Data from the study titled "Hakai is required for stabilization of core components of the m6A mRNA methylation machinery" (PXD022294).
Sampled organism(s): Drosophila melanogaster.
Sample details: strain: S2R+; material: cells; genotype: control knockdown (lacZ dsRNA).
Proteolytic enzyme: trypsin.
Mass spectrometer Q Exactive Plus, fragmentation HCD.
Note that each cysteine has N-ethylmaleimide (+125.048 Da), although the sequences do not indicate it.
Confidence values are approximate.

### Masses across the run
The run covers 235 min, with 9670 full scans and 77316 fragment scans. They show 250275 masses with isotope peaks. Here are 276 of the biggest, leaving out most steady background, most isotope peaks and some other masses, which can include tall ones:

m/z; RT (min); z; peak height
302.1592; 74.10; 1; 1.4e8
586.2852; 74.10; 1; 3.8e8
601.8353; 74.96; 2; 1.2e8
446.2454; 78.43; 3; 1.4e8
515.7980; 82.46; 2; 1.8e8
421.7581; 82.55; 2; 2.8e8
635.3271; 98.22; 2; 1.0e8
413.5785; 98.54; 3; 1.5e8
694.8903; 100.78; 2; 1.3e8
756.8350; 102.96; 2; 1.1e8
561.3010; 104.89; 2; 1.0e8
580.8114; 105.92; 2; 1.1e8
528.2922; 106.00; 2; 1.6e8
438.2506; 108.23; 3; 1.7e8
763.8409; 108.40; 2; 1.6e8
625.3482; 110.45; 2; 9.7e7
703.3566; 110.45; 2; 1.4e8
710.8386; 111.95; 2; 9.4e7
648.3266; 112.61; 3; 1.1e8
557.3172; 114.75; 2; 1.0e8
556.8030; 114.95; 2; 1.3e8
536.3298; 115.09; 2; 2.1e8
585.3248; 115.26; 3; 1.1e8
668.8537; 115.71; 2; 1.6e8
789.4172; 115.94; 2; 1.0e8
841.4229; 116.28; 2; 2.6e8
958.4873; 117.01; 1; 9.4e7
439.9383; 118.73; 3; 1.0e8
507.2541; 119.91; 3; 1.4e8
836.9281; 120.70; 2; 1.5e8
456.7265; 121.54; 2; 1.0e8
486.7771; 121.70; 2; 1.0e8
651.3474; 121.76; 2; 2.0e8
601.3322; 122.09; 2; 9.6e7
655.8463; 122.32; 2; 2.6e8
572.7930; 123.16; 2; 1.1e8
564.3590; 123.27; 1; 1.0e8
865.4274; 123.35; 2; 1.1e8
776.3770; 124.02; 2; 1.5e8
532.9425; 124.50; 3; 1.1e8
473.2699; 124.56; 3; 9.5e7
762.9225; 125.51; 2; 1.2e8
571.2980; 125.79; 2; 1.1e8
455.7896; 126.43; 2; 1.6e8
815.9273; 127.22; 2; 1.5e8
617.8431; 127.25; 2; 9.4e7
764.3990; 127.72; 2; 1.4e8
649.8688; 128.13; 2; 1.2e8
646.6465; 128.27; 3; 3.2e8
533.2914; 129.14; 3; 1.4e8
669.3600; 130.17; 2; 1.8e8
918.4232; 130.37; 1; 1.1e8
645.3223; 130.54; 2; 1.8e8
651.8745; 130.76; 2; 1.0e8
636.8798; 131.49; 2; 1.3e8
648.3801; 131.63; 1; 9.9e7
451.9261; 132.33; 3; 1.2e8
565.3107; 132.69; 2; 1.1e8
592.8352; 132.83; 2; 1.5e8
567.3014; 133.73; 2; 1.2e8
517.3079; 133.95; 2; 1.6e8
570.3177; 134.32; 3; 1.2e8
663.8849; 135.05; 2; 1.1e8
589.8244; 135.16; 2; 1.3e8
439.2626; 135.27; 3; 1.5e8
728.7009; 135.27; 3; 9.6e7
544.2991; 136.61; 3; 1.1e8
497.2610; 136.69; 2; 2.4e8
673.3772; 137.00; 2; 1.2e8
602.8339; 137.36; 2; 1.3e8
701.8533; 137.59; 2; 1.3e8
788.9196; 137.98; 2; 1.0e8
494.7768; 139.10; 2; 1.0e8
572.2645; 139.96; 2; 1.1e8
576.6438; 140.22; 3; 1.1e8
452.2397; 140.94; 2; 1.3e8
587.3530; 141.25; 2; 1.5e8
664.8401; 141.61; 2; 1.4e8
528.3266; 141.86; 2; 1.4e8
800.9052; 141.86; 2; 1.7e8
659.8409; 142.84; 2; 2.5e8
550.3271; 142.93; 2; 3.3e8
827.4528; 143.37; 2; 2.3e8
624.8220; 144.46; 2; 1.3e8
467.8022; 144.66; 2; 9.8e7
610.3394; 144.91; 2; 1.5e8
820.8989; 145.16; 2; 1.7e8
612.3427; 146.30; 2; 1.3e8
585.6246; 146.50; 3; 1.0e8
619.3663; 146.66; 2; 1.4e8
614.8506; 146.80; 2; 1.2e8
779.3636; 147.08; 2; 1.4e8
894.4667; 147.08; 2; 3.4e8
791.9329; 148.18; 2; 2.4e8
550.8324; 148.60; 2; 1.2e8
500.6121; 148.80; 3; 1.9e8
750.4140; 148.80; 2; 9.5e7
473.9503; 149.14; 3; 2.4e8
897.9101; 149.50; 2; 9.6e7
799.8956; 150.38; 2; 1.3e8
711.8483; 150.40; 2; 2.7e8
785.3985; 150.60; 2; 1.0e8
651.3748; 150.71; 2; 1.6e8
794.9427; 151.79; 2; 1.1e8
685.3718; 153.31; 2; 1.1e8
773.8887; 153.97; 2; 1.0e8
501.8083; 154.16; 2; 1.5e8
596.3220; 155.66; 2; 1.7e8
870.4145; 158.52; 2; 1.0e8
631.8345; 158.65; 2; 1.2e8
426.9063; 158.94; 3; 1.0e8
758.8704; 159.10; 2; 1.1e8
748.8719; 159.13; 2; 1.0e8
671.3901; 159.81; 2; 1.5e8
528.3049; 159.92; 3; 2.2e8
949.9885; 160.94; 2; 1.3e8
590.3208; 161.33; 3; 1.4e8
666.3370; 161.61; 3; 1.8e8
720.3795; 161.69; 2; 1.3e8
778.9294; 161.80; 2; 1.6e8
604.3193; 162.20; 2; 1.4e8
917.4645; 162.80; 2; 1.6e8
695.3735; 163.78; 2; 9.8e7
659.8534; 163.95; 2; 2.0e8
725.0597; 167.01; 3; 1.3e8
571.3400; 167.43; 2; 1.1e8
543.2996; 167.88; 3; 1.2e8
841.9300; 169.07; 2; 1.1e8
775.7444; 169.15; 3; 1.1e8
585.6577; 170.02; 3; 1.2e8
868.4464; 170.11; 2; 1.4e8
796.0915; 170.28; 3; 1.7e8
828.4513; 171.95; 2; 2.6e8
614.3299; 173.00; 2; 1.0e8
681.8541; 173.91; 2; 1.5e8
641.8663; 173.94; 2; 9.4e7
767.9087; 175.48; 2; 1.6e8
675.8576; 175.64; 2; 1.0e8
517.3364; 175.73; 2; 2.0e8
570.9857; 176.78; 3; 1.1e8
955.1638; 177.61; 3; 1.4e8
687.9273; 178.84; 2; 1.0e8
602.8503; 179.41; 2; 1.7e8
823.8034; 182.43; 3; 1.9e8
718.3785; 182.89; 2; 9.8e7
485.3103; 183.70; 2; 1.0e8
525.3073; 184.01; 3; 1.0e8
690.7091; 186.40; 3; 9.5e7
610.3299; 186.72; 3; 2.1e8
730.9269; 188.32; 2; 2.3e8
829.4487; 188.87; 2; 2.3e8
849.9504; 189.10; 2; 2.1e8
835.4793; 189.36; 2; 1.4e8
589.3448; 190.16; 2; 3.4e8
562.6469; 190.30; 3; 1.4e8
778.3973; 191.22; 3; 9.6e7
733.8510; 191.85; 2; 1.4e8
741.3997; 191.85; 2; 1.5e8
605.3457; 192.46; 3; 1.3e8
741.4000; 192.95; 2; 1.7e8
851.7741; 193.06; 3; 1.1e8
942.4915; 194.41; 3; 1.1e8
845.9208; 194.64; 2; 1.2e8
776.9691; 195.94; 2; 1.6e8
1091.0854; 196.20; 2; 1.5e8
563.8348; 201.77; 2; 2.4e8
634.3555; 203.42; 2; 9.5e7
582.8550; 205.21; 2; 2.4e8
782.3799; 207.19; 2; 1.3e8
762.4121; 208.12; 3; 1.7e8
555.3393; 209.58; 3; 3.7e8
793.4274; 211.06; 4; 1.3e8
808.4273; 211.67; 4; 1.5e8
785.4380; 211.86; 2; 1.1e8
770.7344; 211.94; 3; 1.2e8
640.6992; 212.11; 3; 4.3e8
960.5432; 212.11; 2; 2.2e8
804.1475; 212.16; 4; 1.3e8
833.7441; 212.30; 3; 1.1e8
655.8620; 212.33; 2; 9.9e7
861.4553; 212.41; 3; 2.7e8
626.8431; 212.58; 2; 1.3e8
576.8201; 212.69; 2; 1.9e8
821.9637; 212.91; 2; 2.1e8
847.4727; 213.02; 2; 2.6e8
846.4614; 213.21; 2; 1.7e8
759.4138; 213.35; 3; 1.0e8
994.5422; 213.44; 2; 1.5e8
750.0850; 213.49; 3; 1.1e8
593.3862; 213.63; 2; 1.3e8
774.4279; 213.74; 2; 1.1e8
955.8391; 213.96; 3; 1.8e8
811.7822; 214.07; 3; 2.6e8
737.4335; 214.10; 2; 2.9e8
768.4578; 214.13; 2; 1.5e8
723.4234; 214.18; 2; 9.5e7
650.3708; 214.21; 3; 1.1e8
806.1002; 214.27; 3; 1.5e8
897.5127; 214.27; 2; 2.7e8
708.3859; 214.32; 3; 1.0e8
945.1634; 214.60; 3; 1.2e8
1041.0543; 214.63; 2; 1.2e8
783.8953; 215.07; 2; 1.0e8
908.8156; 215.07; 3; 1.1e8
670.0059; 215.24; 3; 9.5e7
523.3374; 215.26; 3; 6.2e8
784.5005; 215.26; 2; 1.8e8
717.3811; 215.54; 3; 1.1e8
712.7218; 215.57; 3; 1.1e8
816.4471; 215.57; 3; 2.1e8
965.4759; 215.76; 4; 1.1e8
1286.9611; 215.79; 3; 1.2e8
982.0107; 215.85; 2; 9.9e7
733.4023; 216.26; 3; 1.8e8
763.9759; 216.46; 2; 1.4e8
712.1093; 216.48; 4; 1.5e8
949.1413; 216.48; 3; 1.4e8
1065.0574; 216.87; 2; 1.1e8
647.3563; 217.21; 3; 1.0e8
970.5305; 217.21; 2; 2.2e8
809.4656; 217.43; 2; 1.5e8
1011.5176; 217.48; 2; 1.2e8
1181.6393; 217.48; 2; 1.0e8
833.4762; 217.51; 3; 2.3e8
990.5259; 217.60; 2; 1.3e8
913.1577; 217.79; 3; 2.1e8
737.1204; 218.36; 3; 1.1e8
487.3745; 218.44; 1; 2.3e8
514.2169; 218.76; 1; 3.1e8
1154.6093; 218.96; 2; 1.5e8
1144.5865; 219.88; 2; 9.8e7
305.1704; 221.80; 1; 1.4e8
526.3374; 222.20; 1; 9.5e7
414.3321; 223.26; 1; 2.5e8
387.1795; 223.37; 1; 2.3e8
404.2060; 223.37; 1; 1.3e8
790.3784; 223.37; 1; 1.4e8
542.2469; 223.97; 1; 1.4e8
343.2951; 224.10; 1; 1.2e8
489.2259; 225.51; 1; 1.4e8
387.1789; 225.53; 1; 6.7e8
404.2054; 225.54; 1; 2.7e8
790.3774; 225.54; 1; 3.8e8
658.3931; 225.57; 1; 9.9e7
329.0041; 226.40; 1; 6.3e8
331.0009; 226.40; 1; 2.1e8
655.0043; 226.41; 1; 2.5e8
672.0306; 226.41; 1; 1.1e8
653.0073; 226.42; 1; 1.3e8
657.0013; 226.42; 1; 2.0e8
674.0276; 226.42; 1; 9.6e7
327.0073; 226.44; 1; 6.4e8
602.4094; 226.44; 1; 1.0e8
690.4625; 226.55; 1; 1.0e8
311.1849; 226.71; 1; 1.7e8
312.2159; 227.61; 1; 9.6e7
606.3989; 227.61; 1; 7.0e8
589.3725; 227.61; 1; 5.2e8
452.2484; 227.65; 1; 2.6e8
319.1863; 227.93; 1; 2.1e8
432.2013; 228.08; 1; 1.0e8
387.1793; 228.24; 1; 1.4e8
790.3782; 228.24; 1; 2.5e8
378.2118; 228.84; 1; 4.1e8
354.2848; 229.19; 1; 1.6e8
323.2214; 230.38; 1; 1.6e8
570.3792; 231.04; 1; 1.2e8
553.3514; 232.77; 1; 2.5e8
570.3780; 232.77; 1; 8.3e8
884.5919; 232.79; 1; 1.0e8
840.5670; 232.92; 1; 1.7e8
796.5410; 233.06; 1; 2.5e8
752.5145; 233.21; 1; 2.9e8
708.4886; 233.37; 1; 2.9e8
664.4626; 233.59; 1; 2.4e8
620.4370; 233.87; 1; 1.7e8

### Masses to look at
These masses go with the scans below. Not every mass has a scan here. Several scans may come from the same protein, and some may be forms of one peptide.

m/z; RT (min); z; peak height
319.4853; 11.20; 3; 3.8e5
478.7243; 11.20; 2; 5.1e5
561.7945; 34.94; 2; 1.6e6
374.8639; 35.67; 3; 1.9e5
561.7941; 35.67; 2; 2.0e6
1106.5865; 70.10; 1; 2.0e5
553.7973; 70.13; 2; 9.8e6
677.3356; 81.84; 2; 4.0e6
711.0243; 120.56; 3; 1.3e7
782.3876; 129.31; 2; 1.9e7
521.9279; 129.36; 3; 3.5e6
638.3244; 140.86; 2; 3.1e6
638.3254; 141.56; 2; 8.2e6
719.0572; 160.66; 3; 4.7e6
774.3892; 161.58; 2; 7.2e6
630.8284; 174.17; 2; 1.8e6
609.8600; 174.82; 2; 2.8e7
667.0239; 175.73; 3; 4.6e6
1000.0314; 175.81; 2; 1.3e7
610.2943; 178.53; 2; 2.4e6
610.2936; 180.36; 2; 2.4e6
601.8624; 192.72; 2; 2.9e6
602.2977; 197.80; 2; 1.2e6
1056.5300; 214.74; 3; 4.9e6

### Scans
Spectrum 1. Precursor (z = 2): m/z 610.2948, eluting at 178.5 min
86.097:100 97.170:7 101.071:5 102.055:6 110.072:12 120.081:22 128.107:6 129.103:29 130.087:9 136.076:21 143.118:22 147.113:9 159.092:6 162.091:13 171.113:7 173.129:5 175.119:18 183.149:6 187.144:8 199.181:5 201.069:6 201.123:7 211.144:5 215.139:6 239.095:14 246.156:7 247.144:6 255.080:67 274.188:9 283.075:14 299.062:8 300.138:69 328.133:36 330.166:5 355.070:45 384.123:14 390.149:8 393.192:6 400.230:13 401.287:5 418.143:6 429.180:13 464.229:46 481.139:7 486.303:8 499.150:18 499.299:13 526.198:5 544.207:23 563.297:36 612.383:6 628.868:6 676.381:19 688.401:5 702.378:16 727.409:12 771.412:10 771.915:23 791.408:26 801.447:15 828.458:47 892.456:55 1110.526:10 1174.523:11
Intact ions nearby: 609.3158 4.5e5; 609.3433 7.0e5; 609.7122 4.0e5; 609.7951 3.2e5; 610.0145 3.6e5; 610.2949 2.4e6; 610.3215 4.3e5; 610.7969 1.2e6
What it could be:
1. CVTDLVAM(ox)AR | confident
From: Rhea, isoform B (rhea, Q9VSL8)
Annotated peaks:
mz,ion
175.119,y1+
246.156,y2+
393.192,y3+
464.229,y4+
563.297,y5+
676.381,y6+
791.408,y7+
892.456,y8+
328.133,b2+
429.180,b3+
544.207,b4+
400.230,y4-CH4SO+
499.299,y5-CH4SO+
612.383,y6-CH4SO+
727.409,y7-CH4SO+
828.458,y8-CH4SO+
526.198,b4-H2O+
201.069,a1+
300.138,a2+
143.118,int(VA-CO)
171.113,int(VA)
173.129,int(VT-CO)
201.123,int(VT)
330.166,int(TDL)
86.097,imm(L/I)

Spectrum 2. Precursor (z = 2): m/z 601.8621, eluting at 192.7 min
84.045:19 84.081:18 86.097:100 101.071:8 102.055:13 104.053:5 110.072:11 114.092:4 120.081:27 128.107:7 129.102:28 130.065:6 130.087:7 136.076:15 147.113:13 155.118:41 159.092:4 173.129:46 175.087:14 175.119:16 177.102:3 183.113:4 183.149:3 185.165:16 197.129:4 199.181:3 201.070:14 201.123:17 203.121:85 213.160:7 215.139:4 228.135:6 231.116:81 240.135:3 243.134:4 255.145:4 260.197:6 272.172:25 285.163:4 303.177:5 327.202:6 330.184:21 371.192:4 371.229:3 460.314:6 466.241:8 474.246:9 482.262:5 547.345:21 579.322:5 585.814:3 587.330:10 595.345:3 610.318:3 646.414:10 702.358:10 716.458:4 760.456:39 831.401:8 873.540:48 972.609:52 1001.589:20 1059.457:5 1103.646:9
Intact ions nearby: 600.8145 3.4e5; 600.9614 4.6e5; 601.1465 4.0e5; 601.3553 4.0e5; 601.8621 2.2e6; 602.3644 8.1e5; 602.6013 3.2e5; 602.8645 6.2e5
What it could be:
1. VMVLNVSSLLK | confident
From: Rhea, isoform B (rhea, Q9VSL8)
Annotated peaks:
mz,ion
147.113,y1+
260.197,y2+
460.314,y4+
547.345,y5+
646.414,y6+
760.456,y7+
873.540,y8+
972.609,y9+
1103.646,y10+
231.116,b2+
330.184,b3+
129.102,y1-H2O+
130.087,y1-NH3+
203.121,a2+
173.129,int(SL-CO)
183.113,int(SL-H2O)
185.165,int(VL-CO)
201.123,int(SL)
213.160,int(VL)
228.135,int(LN)
327.202,int(VLN)
84.081,imm(K-NH3)
86.097,imm(L/I)
104.053,imm(M)

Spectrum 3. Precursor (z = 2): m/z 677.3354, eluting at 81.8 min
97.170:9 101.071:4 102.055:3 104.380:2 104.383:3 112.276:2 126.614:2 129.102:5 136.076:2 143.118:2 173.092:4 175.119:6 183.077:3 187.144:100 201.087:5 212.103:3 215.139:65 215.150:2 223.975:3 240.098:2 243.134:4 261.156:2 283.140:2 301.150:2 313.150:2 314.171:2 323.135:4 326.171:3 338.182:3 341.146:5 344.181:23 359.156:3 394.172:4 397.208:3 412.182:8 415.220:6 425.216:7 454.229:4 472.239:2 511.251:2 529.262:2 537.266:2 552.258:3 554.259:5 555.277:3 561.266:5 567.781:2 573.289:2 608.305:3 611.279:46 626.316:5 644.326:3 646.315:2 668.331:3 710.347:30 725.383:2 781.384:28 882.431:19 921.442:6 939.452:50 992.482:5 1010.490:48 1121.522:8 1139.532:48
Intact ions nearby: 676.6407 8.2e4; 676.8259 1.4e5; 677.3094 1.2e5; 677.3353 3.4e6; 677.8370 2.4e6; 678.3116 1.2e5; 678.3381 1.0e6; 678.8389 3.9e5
What it could be:
1. TLEAGTAVGESYR | confident
From: Rhea, isoform B (rhea, Q9VSL8)
Annotated peaks:
mz,ion
175.119,y1+
338.182,y2+
425.216,y3+
554.259,y4+
611.279,y5+
710.347,y6+
781.384,y7+
882.431,y8+
939.452,y9+
1010.490,y10+
1139.532,y11+
215.139,b2+
344.181,b3+
415.220,b4+
472.239,b5+
573.289,b6+
644.326,b7+
921.442,y9-H2O+
992.482,y10-H2O+
1121.522,y11-H2O+
561.266,y11-H2O++
326.171,b3-H2O+
397.208,b4-H2O+
454.229,b5-H2O+
555.277,b6-H2O+
626.316,b7-H2O+
725.383,b8-H2O+
187.144,a2+
668.331,parent-H2O++
173.092,int(TA)
183.077,int(EA-H2O)
201.087,int(EA)
243.134,int(LE)
301.150,int(AGTA)
314.171,int(LEA)
359.156,int(EAGT)
102.055,imm(E)
136.076,imm(Y)

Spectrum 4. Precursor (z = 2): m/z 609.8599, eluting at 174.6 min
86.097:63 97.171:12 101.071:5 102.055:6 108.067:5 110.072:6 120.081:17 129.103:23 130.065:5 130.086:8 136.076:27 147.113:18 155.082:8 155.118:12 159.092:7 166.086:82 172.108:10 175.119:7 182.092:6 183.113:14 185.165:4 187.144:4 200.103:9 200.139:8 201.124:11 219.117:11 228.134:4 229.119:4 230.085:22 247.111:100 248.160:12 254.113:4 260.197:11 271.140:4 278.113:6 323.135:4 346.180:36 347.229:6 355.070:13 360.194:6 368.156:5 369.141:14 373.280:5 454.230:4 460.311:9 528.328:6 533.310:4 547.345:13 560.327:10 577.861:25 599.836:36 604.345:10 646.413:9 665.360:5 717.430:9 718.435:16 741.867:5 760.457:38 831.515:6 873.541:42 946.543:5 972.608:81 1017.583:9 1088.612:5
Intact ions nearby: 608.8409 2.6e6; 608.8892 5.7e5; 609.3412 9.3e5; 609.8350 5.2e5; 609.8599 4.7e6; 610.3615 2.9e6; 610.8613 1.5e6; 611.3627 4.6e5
Against scan 2, this peptide measures about 16.00 Da heavier. Shared peaks include that scan's y1+, y2+, y4+, y5+, y6+, y7+, y8+ and y9+. Moved by the same mass: that scan's b2+ to 247.111, b3+ to 346.180.
What it could be:
1. VM(ox)VLNVSSLLK | confident
From: Rhea, isoform B (rhea, Q9VSL8)
Annotated peaks:
mz,ion
147.113,y1+
260.197,y2+
373.280,y3+
460.311,y4+
547.345,y5+
646.413,y6+
760.457,y7+
873.541,y8+
972.608,y9+
560.327,y10++
247.111,b2+
346.180,b3+
129.103,y1-H2O+
130.086,y1-NH3+
528.328,y10-CH4SO++
183.113,b2-CH4SO+
219.117,a2+
577.861,parent-CH4SO++
200.139,int(LN-CO)
201.124,int(SL)
228.134,int(LN)
360.194,int(M(ox)VL)
86.097,imm(L/I)
Looks chimeric with: QAADIIAWVTK, 2+, precursor 608.34. Ions: b2+ 200.103, y2+ 248.160, b3+ 271.140, y3+ 347.229, y4+ 533.310, y5+ 604.345, y6+ 717.430

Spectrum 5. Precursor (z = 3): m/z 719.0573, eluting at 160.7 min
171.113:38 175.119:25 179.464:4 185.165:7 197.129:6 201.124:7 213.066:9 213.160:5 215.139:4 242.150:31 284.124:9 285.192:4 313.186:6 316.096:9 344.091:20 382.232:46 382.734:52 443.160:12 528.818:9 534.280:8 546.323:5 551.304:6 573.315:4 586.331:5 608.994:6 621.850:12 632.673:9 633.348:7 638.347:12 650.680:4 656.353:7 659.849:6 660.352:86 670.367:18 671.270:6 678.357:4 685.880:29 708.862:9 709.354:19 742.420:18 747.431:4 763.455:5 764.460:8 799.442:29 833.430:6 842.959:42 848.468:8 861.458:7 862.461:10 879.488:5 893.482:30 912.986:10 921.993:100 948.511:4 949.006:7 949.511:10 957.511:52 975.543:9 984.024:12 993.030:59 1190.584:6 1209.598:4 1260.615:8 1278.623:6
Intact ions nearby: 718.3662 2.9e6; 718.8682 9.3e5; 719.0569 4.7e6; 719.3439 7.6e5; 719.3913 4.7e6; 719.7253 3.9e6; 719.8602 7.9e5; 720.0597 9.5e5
What it could be:
1. AVAAGTSNLQADIVSAANLGRR | confident
From: Rhea, isoform B (rhea, Q9VSL8)
Annotated peaks:
mz,ion
175.119,y1+
528.818,y10++
586.331,y11++
621.850,y12++
685.880,y13++
742.420,y14++
799.442,y15++
842.959,y16++
893.482,y17++
921.993,y18++
957.511,y19++
993.030,y20++
171.113,b2+
242.150,b3+
313.186,b4+
912.986,y18-H2O++
948.511,y19-H2O++
949.006,y19-NH3++
984.024,y20-H2O++
285.192,a4+
185.165,int(IV-CO)
213.160,int(IV)
949.511,y19-NH3++ isotope

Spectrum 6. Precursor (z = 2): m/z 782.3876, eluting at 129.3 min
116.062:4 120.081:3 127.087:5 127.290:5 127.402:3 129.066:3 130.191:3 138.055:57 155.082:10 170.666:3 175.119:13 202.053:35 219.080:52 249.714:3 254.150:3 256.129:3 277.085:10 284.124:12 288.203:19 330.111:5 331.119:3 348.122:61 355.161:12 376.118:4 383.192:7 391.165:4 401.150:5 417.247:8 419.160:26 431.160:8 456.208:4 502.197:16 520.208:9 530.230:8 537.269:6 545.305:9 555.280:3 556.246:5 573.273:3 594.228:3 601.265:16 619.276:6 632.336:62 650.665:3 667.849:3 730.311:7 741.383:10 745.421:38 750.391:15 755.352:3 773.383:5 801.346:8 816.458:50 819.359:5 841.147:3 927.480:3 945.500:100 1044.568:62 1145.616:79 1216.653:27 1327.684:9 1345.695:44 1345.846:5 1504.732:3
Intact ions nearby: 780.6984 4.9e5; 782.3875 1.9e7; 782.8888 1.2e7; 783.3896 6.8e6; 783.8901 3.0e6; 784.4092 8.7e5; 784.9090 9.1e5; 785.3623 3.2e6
What it could be:
1. AM(ox)EATVEAISQEIR | confident
From: Rhea, isoform B (rhea, Q9VSL8)
Annotated peaks:
mz,ion
175.119,y1+
288.203,y2+
417.247,y3+
545.305,y4+
632.336,y5+
745.421,y6+
816.458,y7+
945.500,y8+
1044.568,y9+
1145.616,y10+
1216.653,y11+
1345.695,y12+
219.080,b2+
348.122,b3+
419.160,b4+
520.208,b5+
619.276,b6+
819.359,b8+
1327.684,y12-H2O+
155.082,b2-CH4SO+
284.124,b3-CH4SO+
330.111,b3-H2O+
355.161,b4-CH4SO+
401.150,b4-H2O+
456.208,b5-CH4SO+
502.197,b5-H2O+
555.280,b6-CH4SO+
601.265,b6-H2O+
730.311,b7-H2O+
755.352,b8-CH4SO+
801.346,b8-H2O+
391.165,a4+
750.391,parent-CH4SO++
773.383,parent-H2O++
277.085,int(M(ox)E)

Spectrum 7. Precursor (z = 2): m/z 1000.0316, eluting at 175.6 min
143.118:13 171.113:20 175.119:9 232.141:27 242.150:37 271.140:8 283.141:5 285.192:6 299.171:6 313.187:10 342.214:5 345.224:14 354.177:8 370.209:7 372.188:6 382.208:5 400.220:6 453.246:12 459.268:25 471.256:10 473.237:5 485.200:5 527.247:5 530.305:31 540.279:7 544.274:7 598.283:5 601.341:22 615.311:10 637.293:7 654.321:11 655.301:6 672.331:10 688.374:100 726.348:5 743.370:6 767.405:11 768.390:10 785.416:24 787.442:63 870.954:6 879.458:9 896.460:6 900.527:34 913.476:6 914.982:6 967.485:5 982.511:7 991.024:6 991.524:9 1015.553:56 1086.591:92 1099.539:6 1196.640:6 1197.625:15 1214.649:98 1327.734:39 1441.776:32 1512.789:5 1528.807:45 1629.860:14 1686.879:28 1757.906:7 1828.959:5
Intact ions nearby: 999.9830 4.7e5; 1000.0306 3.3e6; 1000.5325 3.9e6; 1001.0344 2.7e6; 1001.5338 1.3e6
Compared with scan 5, the neutral mass is about 156.10 Da lighter. Recurring here: scan 5's b2+, b3+, b4+ and y1+. Moved by the same mass, divided by the ion's charge: that scan's y19++ to 879.458 (y18++ here), y20++ to 914.982 (y19++ here).
What it could be:
1. AVAAGTSNLQADIVSAANLGR | confident
From: Rhea, isoform B (rhea, Q9VSL8)
Annotated peaks:
mz,ion
175.119,y1+
232.141,y2+
345.224,y3+
459.268,y4+
530.305,y5+
601.341,y6+
688.374,y7+
787.442,y8+
900.527,y9+
1015.553,y10+
1086.591,y11+
1214.649,y12+
1327.734,y13+
1441.776,y14+
1528.807,y15+
1629.860,y16+
1686.879,y17+
1757.906,y18+
879.458,y18++
1828.959,y19+
914.982,y19++
171.113,b2+
242.150,b3+
313.187,b4+
370.209,b5+
471.256,b6+
672.331,b8+
785.416,b9+
913.476,b10+
1099.539,b12+
1196.640,y12-H2O+
1197.625,y12-NH3+
870.954,y18-NH3++
453.246,b6-H2O+
540.279,b7-H2O+
654.321,b8-H2O+
655.301,b8-NH3+
767.405,b9-H2O+
768.390,b9-NH3+
967.485,b11-NH3+
143.118,a2+
285.192,a4+
342.214,a5+
991.024,parent-H2O++
991.524,parent-NH3++
299.171,int(ANL)

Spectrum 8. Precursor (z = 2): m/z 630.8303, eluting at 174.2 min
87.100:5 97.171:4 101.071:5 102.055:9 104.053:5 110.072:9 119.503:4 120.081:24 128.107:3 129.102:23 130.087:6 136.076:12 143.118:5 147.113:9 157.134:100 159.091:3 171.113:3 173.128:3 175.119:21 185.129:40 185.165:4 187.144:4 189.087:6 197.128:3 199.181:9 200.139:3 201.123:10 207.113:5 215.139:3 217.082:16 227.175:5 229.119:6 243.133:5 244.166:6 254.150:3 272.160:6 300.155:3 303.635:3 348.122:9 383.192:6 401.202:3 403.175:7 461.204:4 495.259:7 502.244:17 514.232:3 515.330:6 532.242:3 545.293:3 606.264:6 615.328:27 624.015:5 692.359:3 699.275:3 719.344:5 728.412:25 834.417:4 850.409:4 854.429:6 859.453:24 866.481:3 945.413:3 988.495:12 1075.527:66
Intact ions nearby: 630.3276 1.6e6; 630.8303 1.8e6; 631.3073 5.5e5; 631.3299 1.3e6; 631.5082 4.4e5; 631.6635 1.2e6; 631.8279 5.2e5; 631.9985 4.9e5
What it could be:
1. AISEMLIVCR picked at isotope +1 | confident
From: Rhea, isoform B (rhea, Q9VSL8)
Annotated peaks:
mz,ion
175.119,y1+
403.175,y2+
502.244,y3+
615.328,y4+
728.412,y5+
859.453,y6+
988.495,y7+
1075.527,y8+
185.129,b2+
272.160,b3+
401.202,b4+
532.242,b5+
254.150,b3-H2O+
383.192,b4-H2O+
514.232,b5-H2O+
157.134,a2+
244.166,a3+
173.128,int(IS-CO)
189.087,int(SE-CO)
199.181,int(LI-CO)
201.123,int(IS)
217.082,int(SE)
227.175,int(LI)
348.122,int(SEM)
461.204,int(ISEM)
102.055,imm(E)
104.053,imm(M)

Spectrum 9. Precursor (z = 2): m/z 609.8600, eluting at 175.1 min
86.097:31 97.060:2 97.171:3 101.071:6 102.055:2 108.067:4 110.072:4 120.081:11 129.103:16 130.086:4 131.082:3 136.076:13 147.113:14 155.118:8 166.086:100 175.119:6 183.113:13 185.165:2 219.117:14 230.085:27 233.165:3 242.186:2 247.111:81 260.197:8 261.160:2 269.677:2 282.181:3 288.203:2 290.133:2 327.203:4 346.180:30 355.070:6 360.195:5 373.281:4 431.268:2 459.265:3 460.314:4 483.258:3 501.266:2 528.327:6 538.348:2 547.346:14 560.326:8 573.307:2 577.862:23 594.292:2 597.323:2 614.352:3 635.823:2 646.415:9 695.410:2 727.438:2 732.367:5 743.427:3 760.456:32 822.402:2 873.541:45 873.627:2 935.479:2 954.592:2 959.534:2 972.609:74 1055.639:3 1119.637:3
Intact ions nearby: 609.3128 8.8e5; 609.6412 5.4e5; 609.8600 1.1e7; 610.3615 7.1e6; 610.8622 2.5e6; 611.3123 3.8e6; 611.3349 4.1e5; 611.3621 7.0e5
Same precursor as scan 4 and at about the same time. Recurring here: that scan's y3+, y4+, y5+, y6+, y7+, y8+, y9+ and y10++.
What it could be:
1. VM(ox)VLNVSSLLK | confident
From: Rhea, isoform B (rhea, Q9VSL8)
Annotated peaks:
mz,ion
147.113,y1+
260.197,y2+
373.281,y3+
460.314,y4+
547.346,y5+
646.415,y6+
760.456,y7+
873.541,y8+
972.609,y9+
1119.637,y10+
560.326,y10++
247.111,b2+
346.180,b3+
459.265,b4+
573.307,b5+
129.103,y1-H2O+
130.086,y1-NH3+
242.186,y2-H2O+
743.427,y7-NH3+
954.592,y9-H2O+
1055.639,y10-CH4SO+
528.327,y10-CH4SO++
183.113,b2-CH4SO+
282.181,b3-CH4SO+
695.410,b7-CH4SO+
219.117,a2+
431.268,a4+
577.862,parent-CH4SO++
327.203,int(VLN)
360.195,int(M(ox)VL)
86.097,imm(L/I)

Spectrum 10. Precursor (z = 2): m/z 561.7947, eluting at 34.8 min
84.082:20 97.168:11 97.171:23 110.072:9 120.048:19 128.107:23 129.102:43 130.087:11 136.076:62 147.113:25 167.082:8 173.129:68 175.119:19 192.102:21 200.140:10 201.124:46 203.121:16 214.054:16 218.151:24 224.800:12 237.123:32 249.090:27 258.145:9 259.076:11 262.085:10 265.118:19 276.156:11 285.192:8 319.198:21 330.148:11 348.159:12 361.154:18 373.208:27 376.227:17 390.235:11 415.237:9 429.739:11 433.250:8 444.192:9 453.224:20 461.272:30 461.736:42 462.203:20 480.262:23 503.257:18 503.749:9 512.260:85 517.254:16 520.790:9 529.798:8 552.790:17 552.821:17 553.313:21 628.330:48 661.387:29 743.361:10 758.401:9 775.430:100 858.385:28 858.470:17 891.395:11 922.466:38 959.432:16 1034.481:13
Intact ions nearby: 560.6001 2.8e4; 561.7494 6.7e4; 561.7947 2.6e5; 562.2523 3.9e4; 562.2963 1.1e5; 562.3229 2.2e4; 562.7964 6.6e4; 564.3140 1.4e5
What it could be:
1. VTM(ox)NVTAATAK | confident
From: Rhea, isoform B (rhea, Q9VSL8)
Annotated peaks:
mz,ion
147.113,y1+
218.151,y2+
319.198,y3+
390.235,y4+
461.272,y5+
661.387,y7+
775.430,y8+
922.466,y9+
461.736,y9++
512.260,y10++
201.124,b2+
348.159,b3+
462.203,b4+
129.102,y1-H2O+
130.087,y1-NH3+
200.140,y2-H2O+
373.208,y4-NH3+
758.401,y8-NH3+
858.470,y9-CH4SO+
429.739,y9-CH4SO++
453.224,y9-NH3++
480.262,y10-CH4SO++
503.257,y10-H2O++
503.749,y10-NH3++
330.148,b3-H2O+
444.192,b4-H2O+
173.129,a2+
529.798,parent-CH4SO++
552.790,parent-H2O++
249.090,int(TM(ox))
262.085,int(M(ox)N)
361.154,int(M(ox)NV)
84.082,imm(K-NH3)

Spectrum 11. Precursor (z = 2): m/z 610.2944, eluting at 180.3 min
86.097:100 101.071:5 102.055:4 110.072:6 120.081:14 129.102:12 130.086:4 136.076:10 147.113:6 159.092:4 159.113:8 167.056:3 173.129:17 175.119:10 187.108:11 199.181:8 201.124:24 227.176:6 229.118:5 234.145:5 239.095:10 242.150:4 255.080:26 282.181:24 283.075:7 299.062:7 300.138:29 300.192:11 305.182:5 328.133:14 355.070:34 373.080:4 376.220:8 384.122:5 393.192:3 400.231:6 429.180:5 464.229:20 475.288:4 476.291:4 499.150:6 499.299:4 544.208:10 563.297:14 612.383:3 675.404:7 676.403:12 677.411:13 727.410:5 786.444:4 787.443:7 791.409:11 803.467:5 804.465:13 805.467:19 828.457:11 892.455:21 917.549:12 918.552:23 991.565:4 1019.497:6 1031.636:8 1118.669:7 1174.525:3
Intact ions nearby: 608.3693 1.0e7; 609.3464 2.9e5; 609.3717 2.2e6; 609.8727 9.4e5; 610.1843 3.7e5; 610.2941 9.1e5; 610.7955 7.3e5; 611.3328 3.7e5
The same precursor as scan 1, but 2 min later. The peaks in common include scan 1's b3+, b4+, y1+, y3+, y4+, y5+, y7+ and y8+.
What it could be:
1. CVTDLVAM(ox)AR | confident
From: Rhea, isoform B (rhea, Q9VSL8)
Annotated peaks:
mz,ion
175.119,y1+
393.192,y3+
464.229,y4+
563.297,y5+
791.409,y7+
892.455,y8+
328.133,b2+
429.180,b3+
544.208,b4+
400.231,y4-CH4SO+
499.299,y5-CH4SO+
612.383,y6-CH4SO+
727.410,y7-CH4SO+
828.457,y8-CH4SO+
300.138,a2+
86.097,imm(L/I)

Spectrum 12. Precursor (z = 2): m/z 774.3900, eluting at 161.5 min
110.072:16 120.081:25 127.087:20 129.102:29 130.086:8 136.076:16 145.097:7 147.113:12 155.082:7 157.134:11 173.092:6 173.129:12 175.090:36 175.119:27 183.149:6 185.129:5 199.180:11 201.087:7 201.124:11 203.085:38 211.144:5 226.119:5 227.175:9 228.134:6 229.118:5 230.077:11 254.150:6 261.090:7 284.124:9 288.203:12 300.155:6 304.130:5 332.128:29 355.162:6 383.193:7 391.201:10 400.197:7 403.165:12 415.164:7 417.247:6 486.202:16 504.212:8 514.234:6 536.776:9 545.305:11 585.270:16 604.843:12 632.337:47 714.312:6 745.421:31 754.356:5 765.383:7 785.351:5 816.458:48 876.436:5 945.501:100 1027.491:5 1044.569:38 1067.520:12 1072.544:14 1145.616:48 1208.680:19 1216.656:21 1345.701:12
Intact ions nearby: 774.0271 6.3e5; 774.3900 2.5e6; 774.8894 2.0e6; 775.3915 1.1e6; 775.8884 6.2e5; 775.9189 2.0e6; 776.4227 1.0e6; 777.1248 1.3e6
Compared with scan 6, this peptide measures about 16.00 Da lighter. Shared peaks include that scan's y5+, y6+, y7+, y8+, y9+, y10+, y11+ and y12+. Moved by the same mass: scan 6's b2+ to 203.085, b3+ to 332.128, b4+ to 403.165, b5+ to 504.212.
What it could be:
1. AMEATVEAISQEIR | confident
From: Rhea, isoform B (rhea, Q9VSL8)
Annotated peaks:
mz,ion
175.119,y1+
288.203,y2+
417.247,y3+
545.305,y4+
632.337,y5+
745.421,y6+
816.458,y7+
945.501,y8+
1044.569,y9+
1145.616,y10+
1216.656,y11+
1345.701,y12+
203.085,b2+
332.128,b3+
403.165,b4+
504.212,b5+
486.202,b5-H2O+
585.270,b6-H2O+
714.312,b7-H2O+
785.351,b8-H2O+
175.090,a2+
304.130,a3+
765.383,parent-H2O++
145.097,int(AT-CO)
155.082,int(AT-H2O)
157.134,int(AI-CO)
173.092,int(AT)
173.129,int(TV-CO)
185.129,int(AI)
201.087,int(EA)
201.124,int(TV)
229.118,int(VE)
261.090,int(ME)
300.155,int(VEA)

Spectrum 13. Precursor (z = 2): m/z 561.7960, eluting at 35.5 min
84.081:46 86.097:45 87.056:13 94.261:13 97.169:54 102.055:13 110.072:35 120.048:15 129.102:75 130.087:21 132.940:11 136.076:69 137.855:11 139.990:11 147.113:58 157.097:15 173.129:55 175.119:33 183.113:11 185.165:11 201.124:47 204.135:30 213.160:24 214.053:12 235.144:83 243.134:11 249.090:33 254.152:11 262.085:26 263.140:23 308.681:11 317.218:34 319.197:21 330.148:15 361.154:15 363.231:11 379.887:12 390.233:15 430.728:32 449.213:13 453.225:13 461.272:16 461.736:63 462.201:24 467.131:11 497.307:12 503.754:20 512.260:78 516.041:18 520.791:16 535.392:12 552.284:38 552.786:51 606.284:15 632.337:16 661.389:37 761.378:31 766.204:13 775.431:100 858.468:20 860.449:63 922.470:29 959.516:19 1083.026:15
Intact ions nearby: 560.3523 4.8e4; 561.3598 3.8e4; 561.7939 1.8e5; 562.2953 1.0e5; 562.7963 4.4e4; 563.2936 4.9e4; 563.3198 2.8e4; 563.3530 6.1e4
Same precursor as scan 10. Shared peaks include scan 10's y3+, y4+, y5+, y7+, y8+, y9+, y9++ and y10++.
What it could be:
1. VTM(ox)NVTAATAK | confident
From: Rhea, isoform B (rhea, Q9VSL8)
Annotated peaks:
mz,ion
147.113,y1+
319.197,y3+
390.233,y4+
461.272,y5+
661.389,y7+
775.431,y8+
922.470,y9+
461.736,y9++
512.260,y10++
201.124,b2+
462.201,b4+
129.102,y1-H2O+
130.087,y1-NH3+
858.468,y9-CH4SO+
453.225,y9-NH3++
959.516,y10-CH4SO+
183.113,b2-H2O+
330.148,b3-H2O+
173.129,a2+
552.786,parent-H2O++
361.154,int(M(ox)NV)
84.081,imm(K-NH3)
87.056,imm(N)

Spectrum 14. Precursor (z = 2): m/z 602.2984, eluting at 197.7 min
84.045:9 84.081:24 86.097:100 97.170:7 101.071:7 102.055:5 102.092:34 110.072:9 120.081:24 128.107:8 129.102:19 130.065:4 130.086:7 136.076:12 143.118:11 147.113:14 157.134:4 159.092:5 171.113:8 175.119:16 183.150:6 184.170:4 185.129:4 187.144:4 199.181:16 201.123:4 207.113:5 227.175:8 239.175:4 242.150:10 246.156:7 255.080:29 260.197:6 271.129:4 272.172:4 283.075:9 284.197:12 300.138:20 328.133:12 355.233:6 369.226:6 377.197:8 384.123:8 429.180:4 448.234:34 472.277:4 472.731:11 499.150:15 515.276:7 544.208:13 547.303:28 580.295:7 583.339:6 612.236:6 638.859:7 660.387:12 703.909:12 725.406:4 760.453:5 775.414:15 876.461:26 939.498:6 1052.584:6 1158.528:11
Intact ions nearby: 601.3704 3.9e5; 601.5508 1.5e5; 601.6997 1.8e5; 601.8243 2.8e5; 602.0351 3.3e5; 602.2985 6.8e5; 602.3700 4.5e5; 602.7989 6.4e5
Against scan 11, the neutral mass is about 15.99 Da lighter. The peaks in common include that scan's b2+, b3+, b4+ and y1+. Shifted by that mass: scan 11's y3+ to 377.197, y4+ to 448.234, y5+ to 547.303, y7+ to 775.414, y8+ to 876.461.
What it could be:
1. CVTDLVAMAR | confident
From: Rhea, isoform B (rhea, Q9VSL8)
Annotated peaks:
mz,ion
175.119,y1+
246.156,y2+
377.197,y3+
448.234,y4+
547.303,y5+
660.387,y6+
775.414,y7+
876.461,y8+
328.133,b2+
429.180,b3+
544.208,b4+
300.138,a2+
284.197,int(LVA)
86.097,imm(L/I)

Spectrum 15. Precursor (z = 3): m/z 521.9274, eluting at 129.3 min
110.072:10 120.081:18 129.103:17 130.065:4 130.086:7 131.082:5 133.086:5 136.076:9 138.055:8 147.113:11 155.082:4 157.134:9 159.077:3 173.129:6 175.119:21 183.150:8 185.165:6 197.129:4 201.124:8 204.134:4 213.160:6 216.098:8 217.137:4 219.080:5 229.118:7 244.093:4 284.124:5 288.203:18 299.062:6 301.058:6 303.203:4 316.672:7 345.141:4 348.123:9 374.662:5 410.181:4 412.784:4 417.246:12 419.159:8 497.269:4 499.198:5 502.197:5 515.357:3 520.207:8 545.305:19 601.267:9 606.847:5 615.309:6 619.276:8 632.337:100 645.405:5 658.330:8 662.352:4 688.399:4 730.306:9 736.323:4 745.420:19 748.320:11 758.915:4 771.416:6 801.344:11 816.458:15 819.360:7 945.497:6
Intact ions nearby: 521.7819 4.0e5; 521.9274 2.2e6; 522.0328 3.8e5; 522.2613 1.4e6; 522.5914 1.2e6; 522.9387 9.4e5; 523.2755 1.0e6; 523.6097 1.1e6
Same neutral mass as scan 6, at another charge and at about the same time. Recurring here: that scan's y1+, y2+, y3+, y4+, y5+, y6+, y7+ and y8+.
What it could be:
1. AM(ox)EATVEAISQEIR | confident
From: Rhea, isoform B (rhea, Q9VSL8)
Annotated peaks:
mz,ion
175.119,y1+
288.203,y2+
417.246,y3+
545.305,y4+
632.337,y5+
316.672,y5++
745.420,y6+
816.458,y7+
945.497,y8+
219.080,b2+
348.123,b3+
419.159,b4+
520.207,b5+
619.276,b6+
748.320,b7+
819.360,b8+
615.309,y5-NH3+
155.082,b2-CH4SO+
284.124,b3-CH4SO+
502.197,b5-H2O+
601.267,b6-H2O+
730.306,b7-H2O+
801.344,b8-H2O+
173.129,int(TV-CO)
201.124,int(TV)
216.098,int(SQ)
229.118,int(VE)
345.141,int(SQE)

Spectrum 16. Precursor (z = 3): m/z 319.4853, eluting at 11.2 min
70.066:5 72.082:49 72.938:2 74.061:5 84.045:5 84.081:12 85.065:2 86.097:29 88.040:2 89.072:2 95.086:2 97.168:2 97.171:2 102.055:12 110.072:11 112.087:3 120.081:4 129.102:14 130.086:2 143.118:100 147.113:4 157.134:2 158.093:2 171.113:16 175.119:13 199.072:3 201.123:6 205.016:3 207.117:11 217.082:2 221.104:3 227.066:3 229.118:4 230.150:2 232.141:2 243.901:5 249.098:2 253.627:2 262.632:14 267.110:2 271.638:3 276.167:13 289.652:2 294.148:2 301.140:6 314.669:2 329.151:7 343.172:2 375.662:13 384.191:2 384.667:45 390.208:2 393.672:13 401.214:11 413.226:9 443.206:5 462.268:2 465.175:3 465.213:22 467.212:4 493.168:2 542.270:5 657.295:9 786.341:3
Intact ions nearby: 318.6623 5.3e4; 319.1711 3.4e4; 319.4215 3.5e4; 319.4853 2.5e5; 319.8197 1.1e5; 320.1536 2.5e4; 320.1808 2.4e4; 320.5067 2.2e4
What it could be:
1. AVEDEHTR | confident
From: Rhea, isoform B (rhea, Q9VSL8)
Annotated peaks:
mz,ion
175.119,y1+
276.167,y2+
413.226,y3+
207.117,y3++
542.270,y4+
271.638,y4++
657.295,y5+
329.151,y5++
786.341,y6+
393.672,y6++
443.206,y7++
171.113,b2+
158.093,y1-NH3+
262.632,y4-H2O++
384.667,y6-H2O++
143.118,a2+
201.123,int(VE-CO)
229.118,int(VE)
249.098,int(EH-H2O)
267.110,int(EH)
72.082,imm(V)
74.061,imm(T)
84.045,imm(E-H2O)
88.040,imm(D)
102.055,imm(E)
110.072,imm(H)
112.087,imm(R-NH3)

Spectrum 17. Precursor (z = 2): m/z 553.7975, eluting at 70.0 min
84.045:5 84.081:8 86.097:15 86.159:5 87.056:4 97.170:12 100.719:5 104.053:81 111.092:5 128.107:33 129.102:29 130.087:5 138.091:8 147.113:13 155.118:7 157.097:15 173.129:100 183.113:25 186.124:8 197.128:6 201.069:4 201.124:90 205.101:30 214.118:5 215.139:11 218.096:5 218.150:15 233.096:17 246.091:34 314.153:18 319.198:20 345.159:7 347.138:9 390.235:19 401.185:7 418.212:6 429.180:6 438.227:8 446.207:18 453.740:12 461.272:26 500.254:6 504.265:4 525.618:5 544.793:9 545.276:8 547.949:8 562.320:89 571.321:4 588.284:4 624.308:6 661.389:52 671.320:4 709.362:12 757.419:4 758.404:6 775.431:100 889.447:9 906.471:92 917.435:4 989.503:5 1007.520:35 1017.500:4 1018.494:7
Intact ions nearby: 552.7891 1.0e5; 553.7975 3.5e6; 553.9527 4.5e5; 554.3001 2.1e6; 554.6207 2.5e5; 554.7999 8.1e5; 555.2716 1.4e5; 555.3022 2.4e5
Against scan 10, the neutral mass is about 15.99 Da lighter. Shared peaks include that scan's b2+, y1+, y2+, y3+, y4+, y5+, y7+ and y8+. Moved by the same mass, divided by the ion's charge: that scan's b4+ to 446.207, y9+ to 906.471, y9++ to 453.740, y10++ to 504.265.
What it could be:
1. VTMNVTAATAK | confident
From: Rhea, isoform B (rhea, Q9VSL8)
Annotated peaks:
mz,ion
147.113,y1+
218.150,y2+
319.198,y3+
390.235,y4+
461.272,y5+
562.320,y6+
661.389,y7+
775.431,y8+
906.471,y9+
453.740,y9++
1007.520,y10+
504.265,y10++
201.124,b2+
446.207,b4+
545.276,b5+
889.447,b9+
129.102,y1-H2O+
130.087,y1-NH3+
757.419,y8-H2O+
758.404,y8-NH3+
989.503,y10-H2O+
183.113,b2-H2O+
314.153,b3-H2O+
429.180,b4-NH3+
173.129,a2+
418.212,a4+
544.793,parent-H2O++
186.124,int(NV-CO)
205.101,int(TM-CO)
214.118,int(NV)
218.096,int(MN-CO)
233.096,int(TM)
246.091,int(MN)
345.159,int(MNV)
347.138,int(TMN)
84.081,imm(K-NH3)
87.056,imm(N)
104.053,imm(M)

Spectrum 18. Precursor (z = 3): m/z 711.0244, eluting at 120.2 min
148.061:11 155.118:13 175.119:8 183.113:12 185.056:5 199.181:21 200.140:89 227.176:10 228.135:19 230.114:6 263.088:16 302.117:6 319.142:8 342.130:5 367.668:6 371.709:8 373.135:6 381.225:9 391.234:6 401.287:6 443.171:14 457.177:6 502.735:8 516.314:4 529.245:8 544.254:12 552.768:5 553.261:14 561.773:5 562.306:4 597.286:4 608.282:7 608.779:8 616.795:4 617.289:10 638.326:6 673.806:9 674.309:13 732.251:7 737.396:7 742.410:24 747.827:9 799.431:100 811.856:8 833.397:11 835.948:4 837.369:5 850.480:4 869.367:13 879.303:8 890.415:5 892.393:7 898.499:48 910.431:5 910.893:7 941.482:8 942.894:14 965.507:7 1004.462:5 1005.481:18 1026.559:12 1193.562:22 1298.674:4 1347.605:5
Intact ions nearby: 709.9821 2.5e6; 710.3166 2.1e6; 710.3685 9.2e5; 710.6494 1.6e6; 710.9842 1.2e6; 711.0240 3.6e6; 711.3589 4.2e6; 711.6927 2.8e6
What it could be:
1. AM(ox)HSPPPVGNTQVGPEDLIR | confident
From: Rhea, isoform B (rhea, Q9VSL8)
Annotated peaks:
mz,ion
175.119,y1+
401.287,y3+
516.314,y4+
742.410,y6+
371.709,y6++
799.431,y7+
898.499,y8+
1026.559,y9+
1298.674,y12+
443.171,b4+
319.142,b6++
367.668,b7++
833.397,b8+
890.415,b9+
1004.462,b10+
502.735,b10++
553.261,b11++
617.289,b12++
835.948,y16-H2O++
544.254,b11-H2O++
608.282,b12-H2O++
608.779,b12-NH3++
199.181,int(LI-CO)
200.140,int(QV-CO)
227.176,int(LI)
228.135,int(QV)
230.114,int(TQ)
342.130,int(PED)
391.234,int(PPPV)

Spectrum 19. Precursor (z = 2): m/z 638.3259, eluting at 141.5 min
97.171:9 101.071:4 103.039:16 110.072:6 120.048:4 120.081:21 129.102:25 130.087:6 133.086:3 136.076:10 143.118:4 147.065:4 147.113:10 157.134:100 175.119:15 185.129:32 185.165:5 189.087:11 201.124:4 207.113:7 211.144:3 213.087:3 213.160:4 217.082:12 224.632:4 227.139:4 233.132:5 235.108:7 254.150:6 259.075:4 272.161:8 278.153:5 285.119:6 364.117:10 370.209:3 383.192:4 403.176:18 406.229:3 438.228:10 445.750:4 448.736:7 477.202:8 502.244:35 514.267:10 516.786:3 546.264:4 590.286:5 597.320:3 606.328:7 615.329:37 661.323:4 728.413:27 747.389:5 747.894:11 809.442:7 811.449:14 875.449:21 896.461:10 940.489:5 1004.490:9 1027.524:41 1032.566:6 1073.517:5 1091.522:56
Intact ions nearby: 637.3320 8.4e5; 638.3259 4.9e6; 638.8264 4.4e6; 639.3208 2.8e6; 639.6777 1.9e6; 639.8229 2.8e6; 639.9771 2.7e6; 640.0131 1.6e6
What it could be:
1. AISEM(ox)LIVCR | confident
From: Rhea, isoform B (rhea, Q9VSL8)
Annotated peaks:
mz,ion
175.119,y1+
403.176,y2+
502.244,y3+
615.329,y4+
728.413,y5+
875.449,y6+
438.228,y6++
1004.490,y7+
1091.522,y8+
546.264,y8++
185.129,b2+
272.161,b3+
661.323,b6+
597.320,y4-H2O+
811.449,y6-CH4SO+
406.229,y6-CH4SO++
940.489,y7-CH4SO+
1027.524,y8-CH4SO+
1073.517,y8-H2O+
514.267,y8-CH4SO++
254.150,b3-H2O+
383.192,b4-H2O+
157.134,a2+
606.328,parent-CH4SO++
185.165,int(IV-CO)
189.087,int(SE-CO)
201.124,int(IS)
213.160,int(IV)
217.082,int(SE)
364.117,int(SEM(ox))
477.202,int(ISEM(ox))

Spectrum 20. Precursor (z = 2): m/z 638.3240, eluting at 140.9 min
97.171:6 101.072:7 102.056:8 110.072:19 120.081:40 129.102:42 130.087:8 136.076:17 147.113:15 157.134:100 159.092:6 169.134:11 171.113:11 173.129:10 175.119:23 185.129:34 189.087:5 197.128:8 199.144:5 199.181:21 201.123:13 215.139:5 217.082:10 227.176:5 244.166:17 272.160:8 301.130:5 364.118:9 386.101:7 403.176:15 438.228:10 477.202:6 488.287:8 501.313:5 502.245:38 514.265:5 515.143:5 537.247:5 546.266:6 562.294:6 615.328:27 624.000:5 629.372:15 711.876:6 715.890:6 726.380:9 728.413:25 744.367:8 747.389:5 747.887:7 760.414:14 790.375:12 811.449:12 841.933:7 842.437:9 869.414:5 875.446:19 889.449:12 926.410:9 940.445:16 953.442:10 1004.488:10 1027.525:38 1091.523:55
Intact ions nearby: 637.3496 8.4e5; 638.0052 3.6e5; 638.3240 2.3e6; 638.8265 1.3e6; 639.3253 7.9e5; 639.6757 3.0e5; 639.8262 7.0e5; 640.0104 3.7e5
The same precursor as scan 19. Shared peaks include that scan's y3+, y4+, y5+, y6+, y6++, y7+, y8+ and y8++.
What it could be:
1. AISEM(ox)LIVCR | confident
From: Rhea, isoform B (rhea, Q9VSL8)
Annotated peaks:
mz,ion
175.119,y1+
403.176,y2+
502.245,y3+
615.328,y4+
728.413,y5+
875.446,y6+
438.228,y6++
1004.488,y7+
1091.523,y8+
546.266,y8++
185.129,b2+
272.160,b3+
811.449,y6-CH4SO+
1027.525,y8-CH4SO+
514.265,y8-CH4SO++
157.134,a2+
244.166,a3+
173.129,int(IS-CO)
189.087,int(SE-CO)
199.181,int(LI-CO)
201.123,int(IS)
217.082,int(SE)
227.176,int(LI)
364.118,int(SEM(ox))
477.202,int(ISEM(ox))
102.056,imm(E)

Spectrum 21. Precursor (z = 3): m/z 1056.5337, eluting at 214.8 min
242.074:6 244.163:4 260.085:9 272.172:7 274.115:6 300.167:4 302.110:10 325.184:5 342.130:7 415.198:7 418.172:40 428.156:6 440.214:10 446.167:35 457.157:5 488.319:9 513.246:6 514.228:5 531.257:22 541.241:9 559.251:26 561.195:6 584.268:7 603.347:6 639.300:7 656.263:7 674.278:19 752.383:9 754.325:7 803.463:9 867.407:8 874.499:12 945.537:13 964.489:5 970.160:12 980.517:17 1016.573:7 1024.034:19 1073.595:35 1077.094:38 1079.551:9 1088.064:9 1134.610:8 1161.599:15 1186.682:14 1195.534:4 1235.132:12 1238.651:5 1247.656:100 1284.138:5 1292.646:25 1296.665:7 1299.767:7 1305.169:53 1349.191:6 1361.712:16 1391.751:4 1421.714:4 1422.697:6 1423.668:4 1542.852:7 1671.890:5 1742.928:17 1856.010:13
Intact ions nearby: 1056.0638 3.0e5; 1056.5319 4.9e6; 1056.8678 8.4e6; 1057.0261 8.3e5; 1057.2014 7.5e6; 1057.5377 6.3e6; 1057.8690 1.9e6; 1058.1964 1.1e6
What it could be:
1. GSDWIDPEDPTVIAENELLGAAASIDAAAKK | confident
From: Rhea, isoform B (rhea, Q9VSL8)
Annotated peaks:
mz,ion
488.319,y5+
603.347,y6+
803.463,y8+
874.499,y9+
945.537,y10+
1016.573,y11+
1073.595,y12+
1186.682,y13+
1299.767,y14+
1542.852,y16+
1671.890,y17+
1742.928,y18+
1856.010,y19+
1077.094,y22++
1134.610,y23++
1247.656,y25++
1305.169,y26++
1361.712,y27++
260.085,b3+
446.167,b4+
559.251,b5+
674.278,b6+
1238.651,y25-H2O++
1296.665,y26-NH3++
242.074,b3-H2O+
428.156,b4-H2O+
541.241,b5-H2O+
656.263,b6-H2O+
418.172,a4+
531.257,a5+
342.130,int(DPE)
415.198,int(DWI)
457.157,int(DPED)
639.300,int(PEDPTV)

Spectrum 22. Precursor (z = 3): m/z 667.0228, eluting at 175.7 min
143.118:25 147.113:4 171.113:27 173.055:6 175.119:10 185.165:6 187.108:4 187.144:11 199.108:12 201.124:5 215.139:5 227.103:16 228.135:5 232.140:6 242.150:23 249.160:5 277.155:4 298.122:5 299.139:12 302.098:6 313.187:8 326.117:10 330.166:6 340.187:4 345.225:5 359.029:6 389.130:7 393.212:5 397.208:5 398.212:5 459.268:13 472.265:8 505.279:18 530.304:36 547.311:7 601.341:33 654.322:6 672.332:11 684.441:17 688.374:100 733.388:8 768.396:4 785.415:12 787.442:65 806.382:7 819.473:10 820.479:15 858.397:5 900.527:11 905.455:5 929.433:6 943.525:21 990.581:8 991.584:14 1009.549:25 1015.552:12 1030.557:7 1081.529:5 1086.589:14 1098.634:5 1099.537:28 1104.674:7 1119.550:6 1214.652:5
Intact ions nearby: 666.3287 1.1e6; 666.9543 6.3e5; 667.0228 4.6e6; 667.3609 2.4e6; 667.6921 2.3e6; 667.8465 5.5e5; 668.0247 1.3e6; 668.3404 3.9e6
The same neutral mass as scan 7, in a different charge state and at about the same time. Shared peaks include scan 7's y5+, y6+, y7+, y8+, y9+, y10+, y11+ and y12+.
What it could be:
1. AVAAGTSNLQADIVSAANLGR | confident
From: Rhea, isoform B (rhea, Q9VSL8)
Annotated peaks:
mz,ion
175.119,y1+
232.140,y2+
345.225,y3+
459.268,y4+
530.304,y5+
601.341,y6+
688.374,y7+
787.442,y8+
900.527,y9+
1015.552,y10+
1086.589,y11+
1214.652,y12+
171.113,b2+
242.150,b3+
313.187,b4+
672.332,b8+
785.415,b9+
1099.537,b12+
654.322,b8-H2O+
768.396,b9-NH3+
1081.529,b12-H2O+
143.118,a2+
187.108,int(VS)
228.135,int(NL)

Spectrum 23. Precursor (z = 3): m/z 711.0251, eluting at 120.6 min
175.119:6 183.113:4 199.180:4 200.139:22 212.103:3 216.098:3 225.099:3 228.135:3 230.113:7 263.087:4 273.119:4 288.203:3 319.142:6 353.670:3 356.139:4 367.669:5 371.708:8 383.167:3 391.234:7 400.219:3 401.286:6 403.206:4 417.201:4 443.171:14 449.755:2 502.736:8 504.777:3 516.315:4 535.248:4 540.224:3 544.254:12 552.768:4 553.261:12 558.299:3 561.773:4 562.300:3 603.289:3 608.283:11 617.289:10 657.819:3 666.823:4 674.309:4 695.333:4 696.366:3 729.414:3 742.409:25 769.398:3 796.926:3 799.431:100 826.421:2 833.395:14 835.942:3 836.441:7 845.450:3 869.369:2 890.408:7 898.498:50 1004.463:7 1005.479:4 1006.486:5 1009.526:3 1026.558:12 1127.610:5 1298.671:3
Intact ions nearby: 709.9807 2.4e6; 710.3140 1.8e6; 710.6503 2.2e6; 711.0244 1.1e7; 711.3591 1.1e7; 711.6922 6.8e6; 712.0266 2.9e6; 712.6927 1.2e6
The same precursor as scan 18 and at about the same time. Recurring here: scan 18's y3+, y4+, y6+, y6++, y7+, y8+, y9+ and y12+.
What it could be:
1. AM(ox)HSPPPVGNTQVGPEDLIR | confident
From: Rhea, isoform B (rhea, Q9VSL8)
Annotated peaks:
mz,ion
175.119,y1+
288.203,y2+
401.286,y3+
516.315,y4+
742.409,y6+
371.708,y6++
799.431,y7+
400.219,y7++
898.498,y8+
449.755,y8++
1026.558,y9+
1127.610,y10+
1298.671,y12+
356.139,b3+
443.171,b4+
540.224,b5+
319.142,b6++
367.669,b7++
833.395,b8+
417.201,b8++
1004.463,b10+
502.736,b10++
553.261,b11++
617.289,b12++
666.823,b13++
695.333,b14++
1009.526,y9-NH3+
504.777,y9-H2O++
835.942,y16-H2O++
836.441,y16-NH3++
769.398,b8-CH4SO+
826.421,b9-CH4SO+
544.254,b11-H2O++
608.283,b12-H2O++
657.819,b13-H2O++
200.139,int(QV-CO)
212.103,int(TQ-H2O)
216.098,int(NT)
225.099,int(HS)
228.135,int(QV)
230.113,int(TQ)
273.119,int(GNT)
391.234,int(PPPV)
562.300,int(PPPVGN)

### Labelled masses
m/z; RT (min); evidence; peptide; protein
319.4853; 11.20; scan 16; AVEDEHTR; rhea
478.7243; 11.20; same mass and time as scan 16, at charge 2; AVEDEHTR; rhea
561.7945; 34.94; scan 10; VTM(ox)NVTAATAK; rhea
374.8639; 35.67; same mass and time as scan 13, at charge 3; VTM(ox)NVTAATAK; rhea
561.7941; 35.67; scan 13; VTM(ox)NVTAATAK; rhea
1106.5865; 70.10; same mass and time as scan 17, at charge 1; VTMNVTAATAK; rhea
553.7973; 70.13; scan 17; VTMNVTAATAK; rhea
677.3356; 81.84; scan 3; TLEAGTAVGESYR; rhea
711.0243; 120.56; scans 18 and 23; AM(ox)HSPPPVGNTQVGPEDLIR; rhea
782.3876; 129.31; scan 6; AM(ox)EATVEAISQEIR; rhea
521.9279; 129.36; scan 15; AM(ox)EATVEAISQEIR; rhea
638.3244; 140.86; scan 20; AISEM(ox)LIVCR; rhea
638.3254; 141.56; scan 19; AISEM(ox)LIVCR; rhea
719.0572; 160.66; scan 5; AVAAGTSNLQADIVSAANLGRR; rhea
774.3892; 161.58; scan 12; AMEATVEAISQEIR; rhea
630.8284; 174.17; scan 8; AISEMLIVCR picked at isotope +1; rhea
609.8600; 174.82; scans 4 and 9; VM(ox)VLNVSSLLK; rhea
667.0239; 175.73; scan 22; AVAAGTSNLQADIVSAANLGR; rhea
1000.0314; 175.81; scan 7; AVAAGTSNLQADIVSAANLGR; rhea
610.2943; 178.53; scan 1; CVTDLVAM(ox)AR; rhea
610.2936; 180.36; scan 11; CVTDLVAM(ox)AR; rhea
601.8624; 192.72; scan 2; VMVLNVSSLLK; rhea
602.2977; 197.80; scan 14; CVTDLVAMAR; rhea
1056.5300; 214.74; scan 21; GSDWIDPEDPTVIAENELLGAAASIDAAAKK; rhea

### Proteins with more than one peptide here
- Scans 1, 2, 3, 4, 5, 6, 7, 8, 9, 10, 11, 12, 13, 14, 15, 16, 17, 18, 19, 20, 21, 22 and 23: 11 peptides of Rhea, isoform B (rhea, Q9VSL8). These scans cover residues 2129-2139, 2143-2150, 2154-2230, 2246-2258, 2283-2292 and 2296-2326 of its 2836 residues.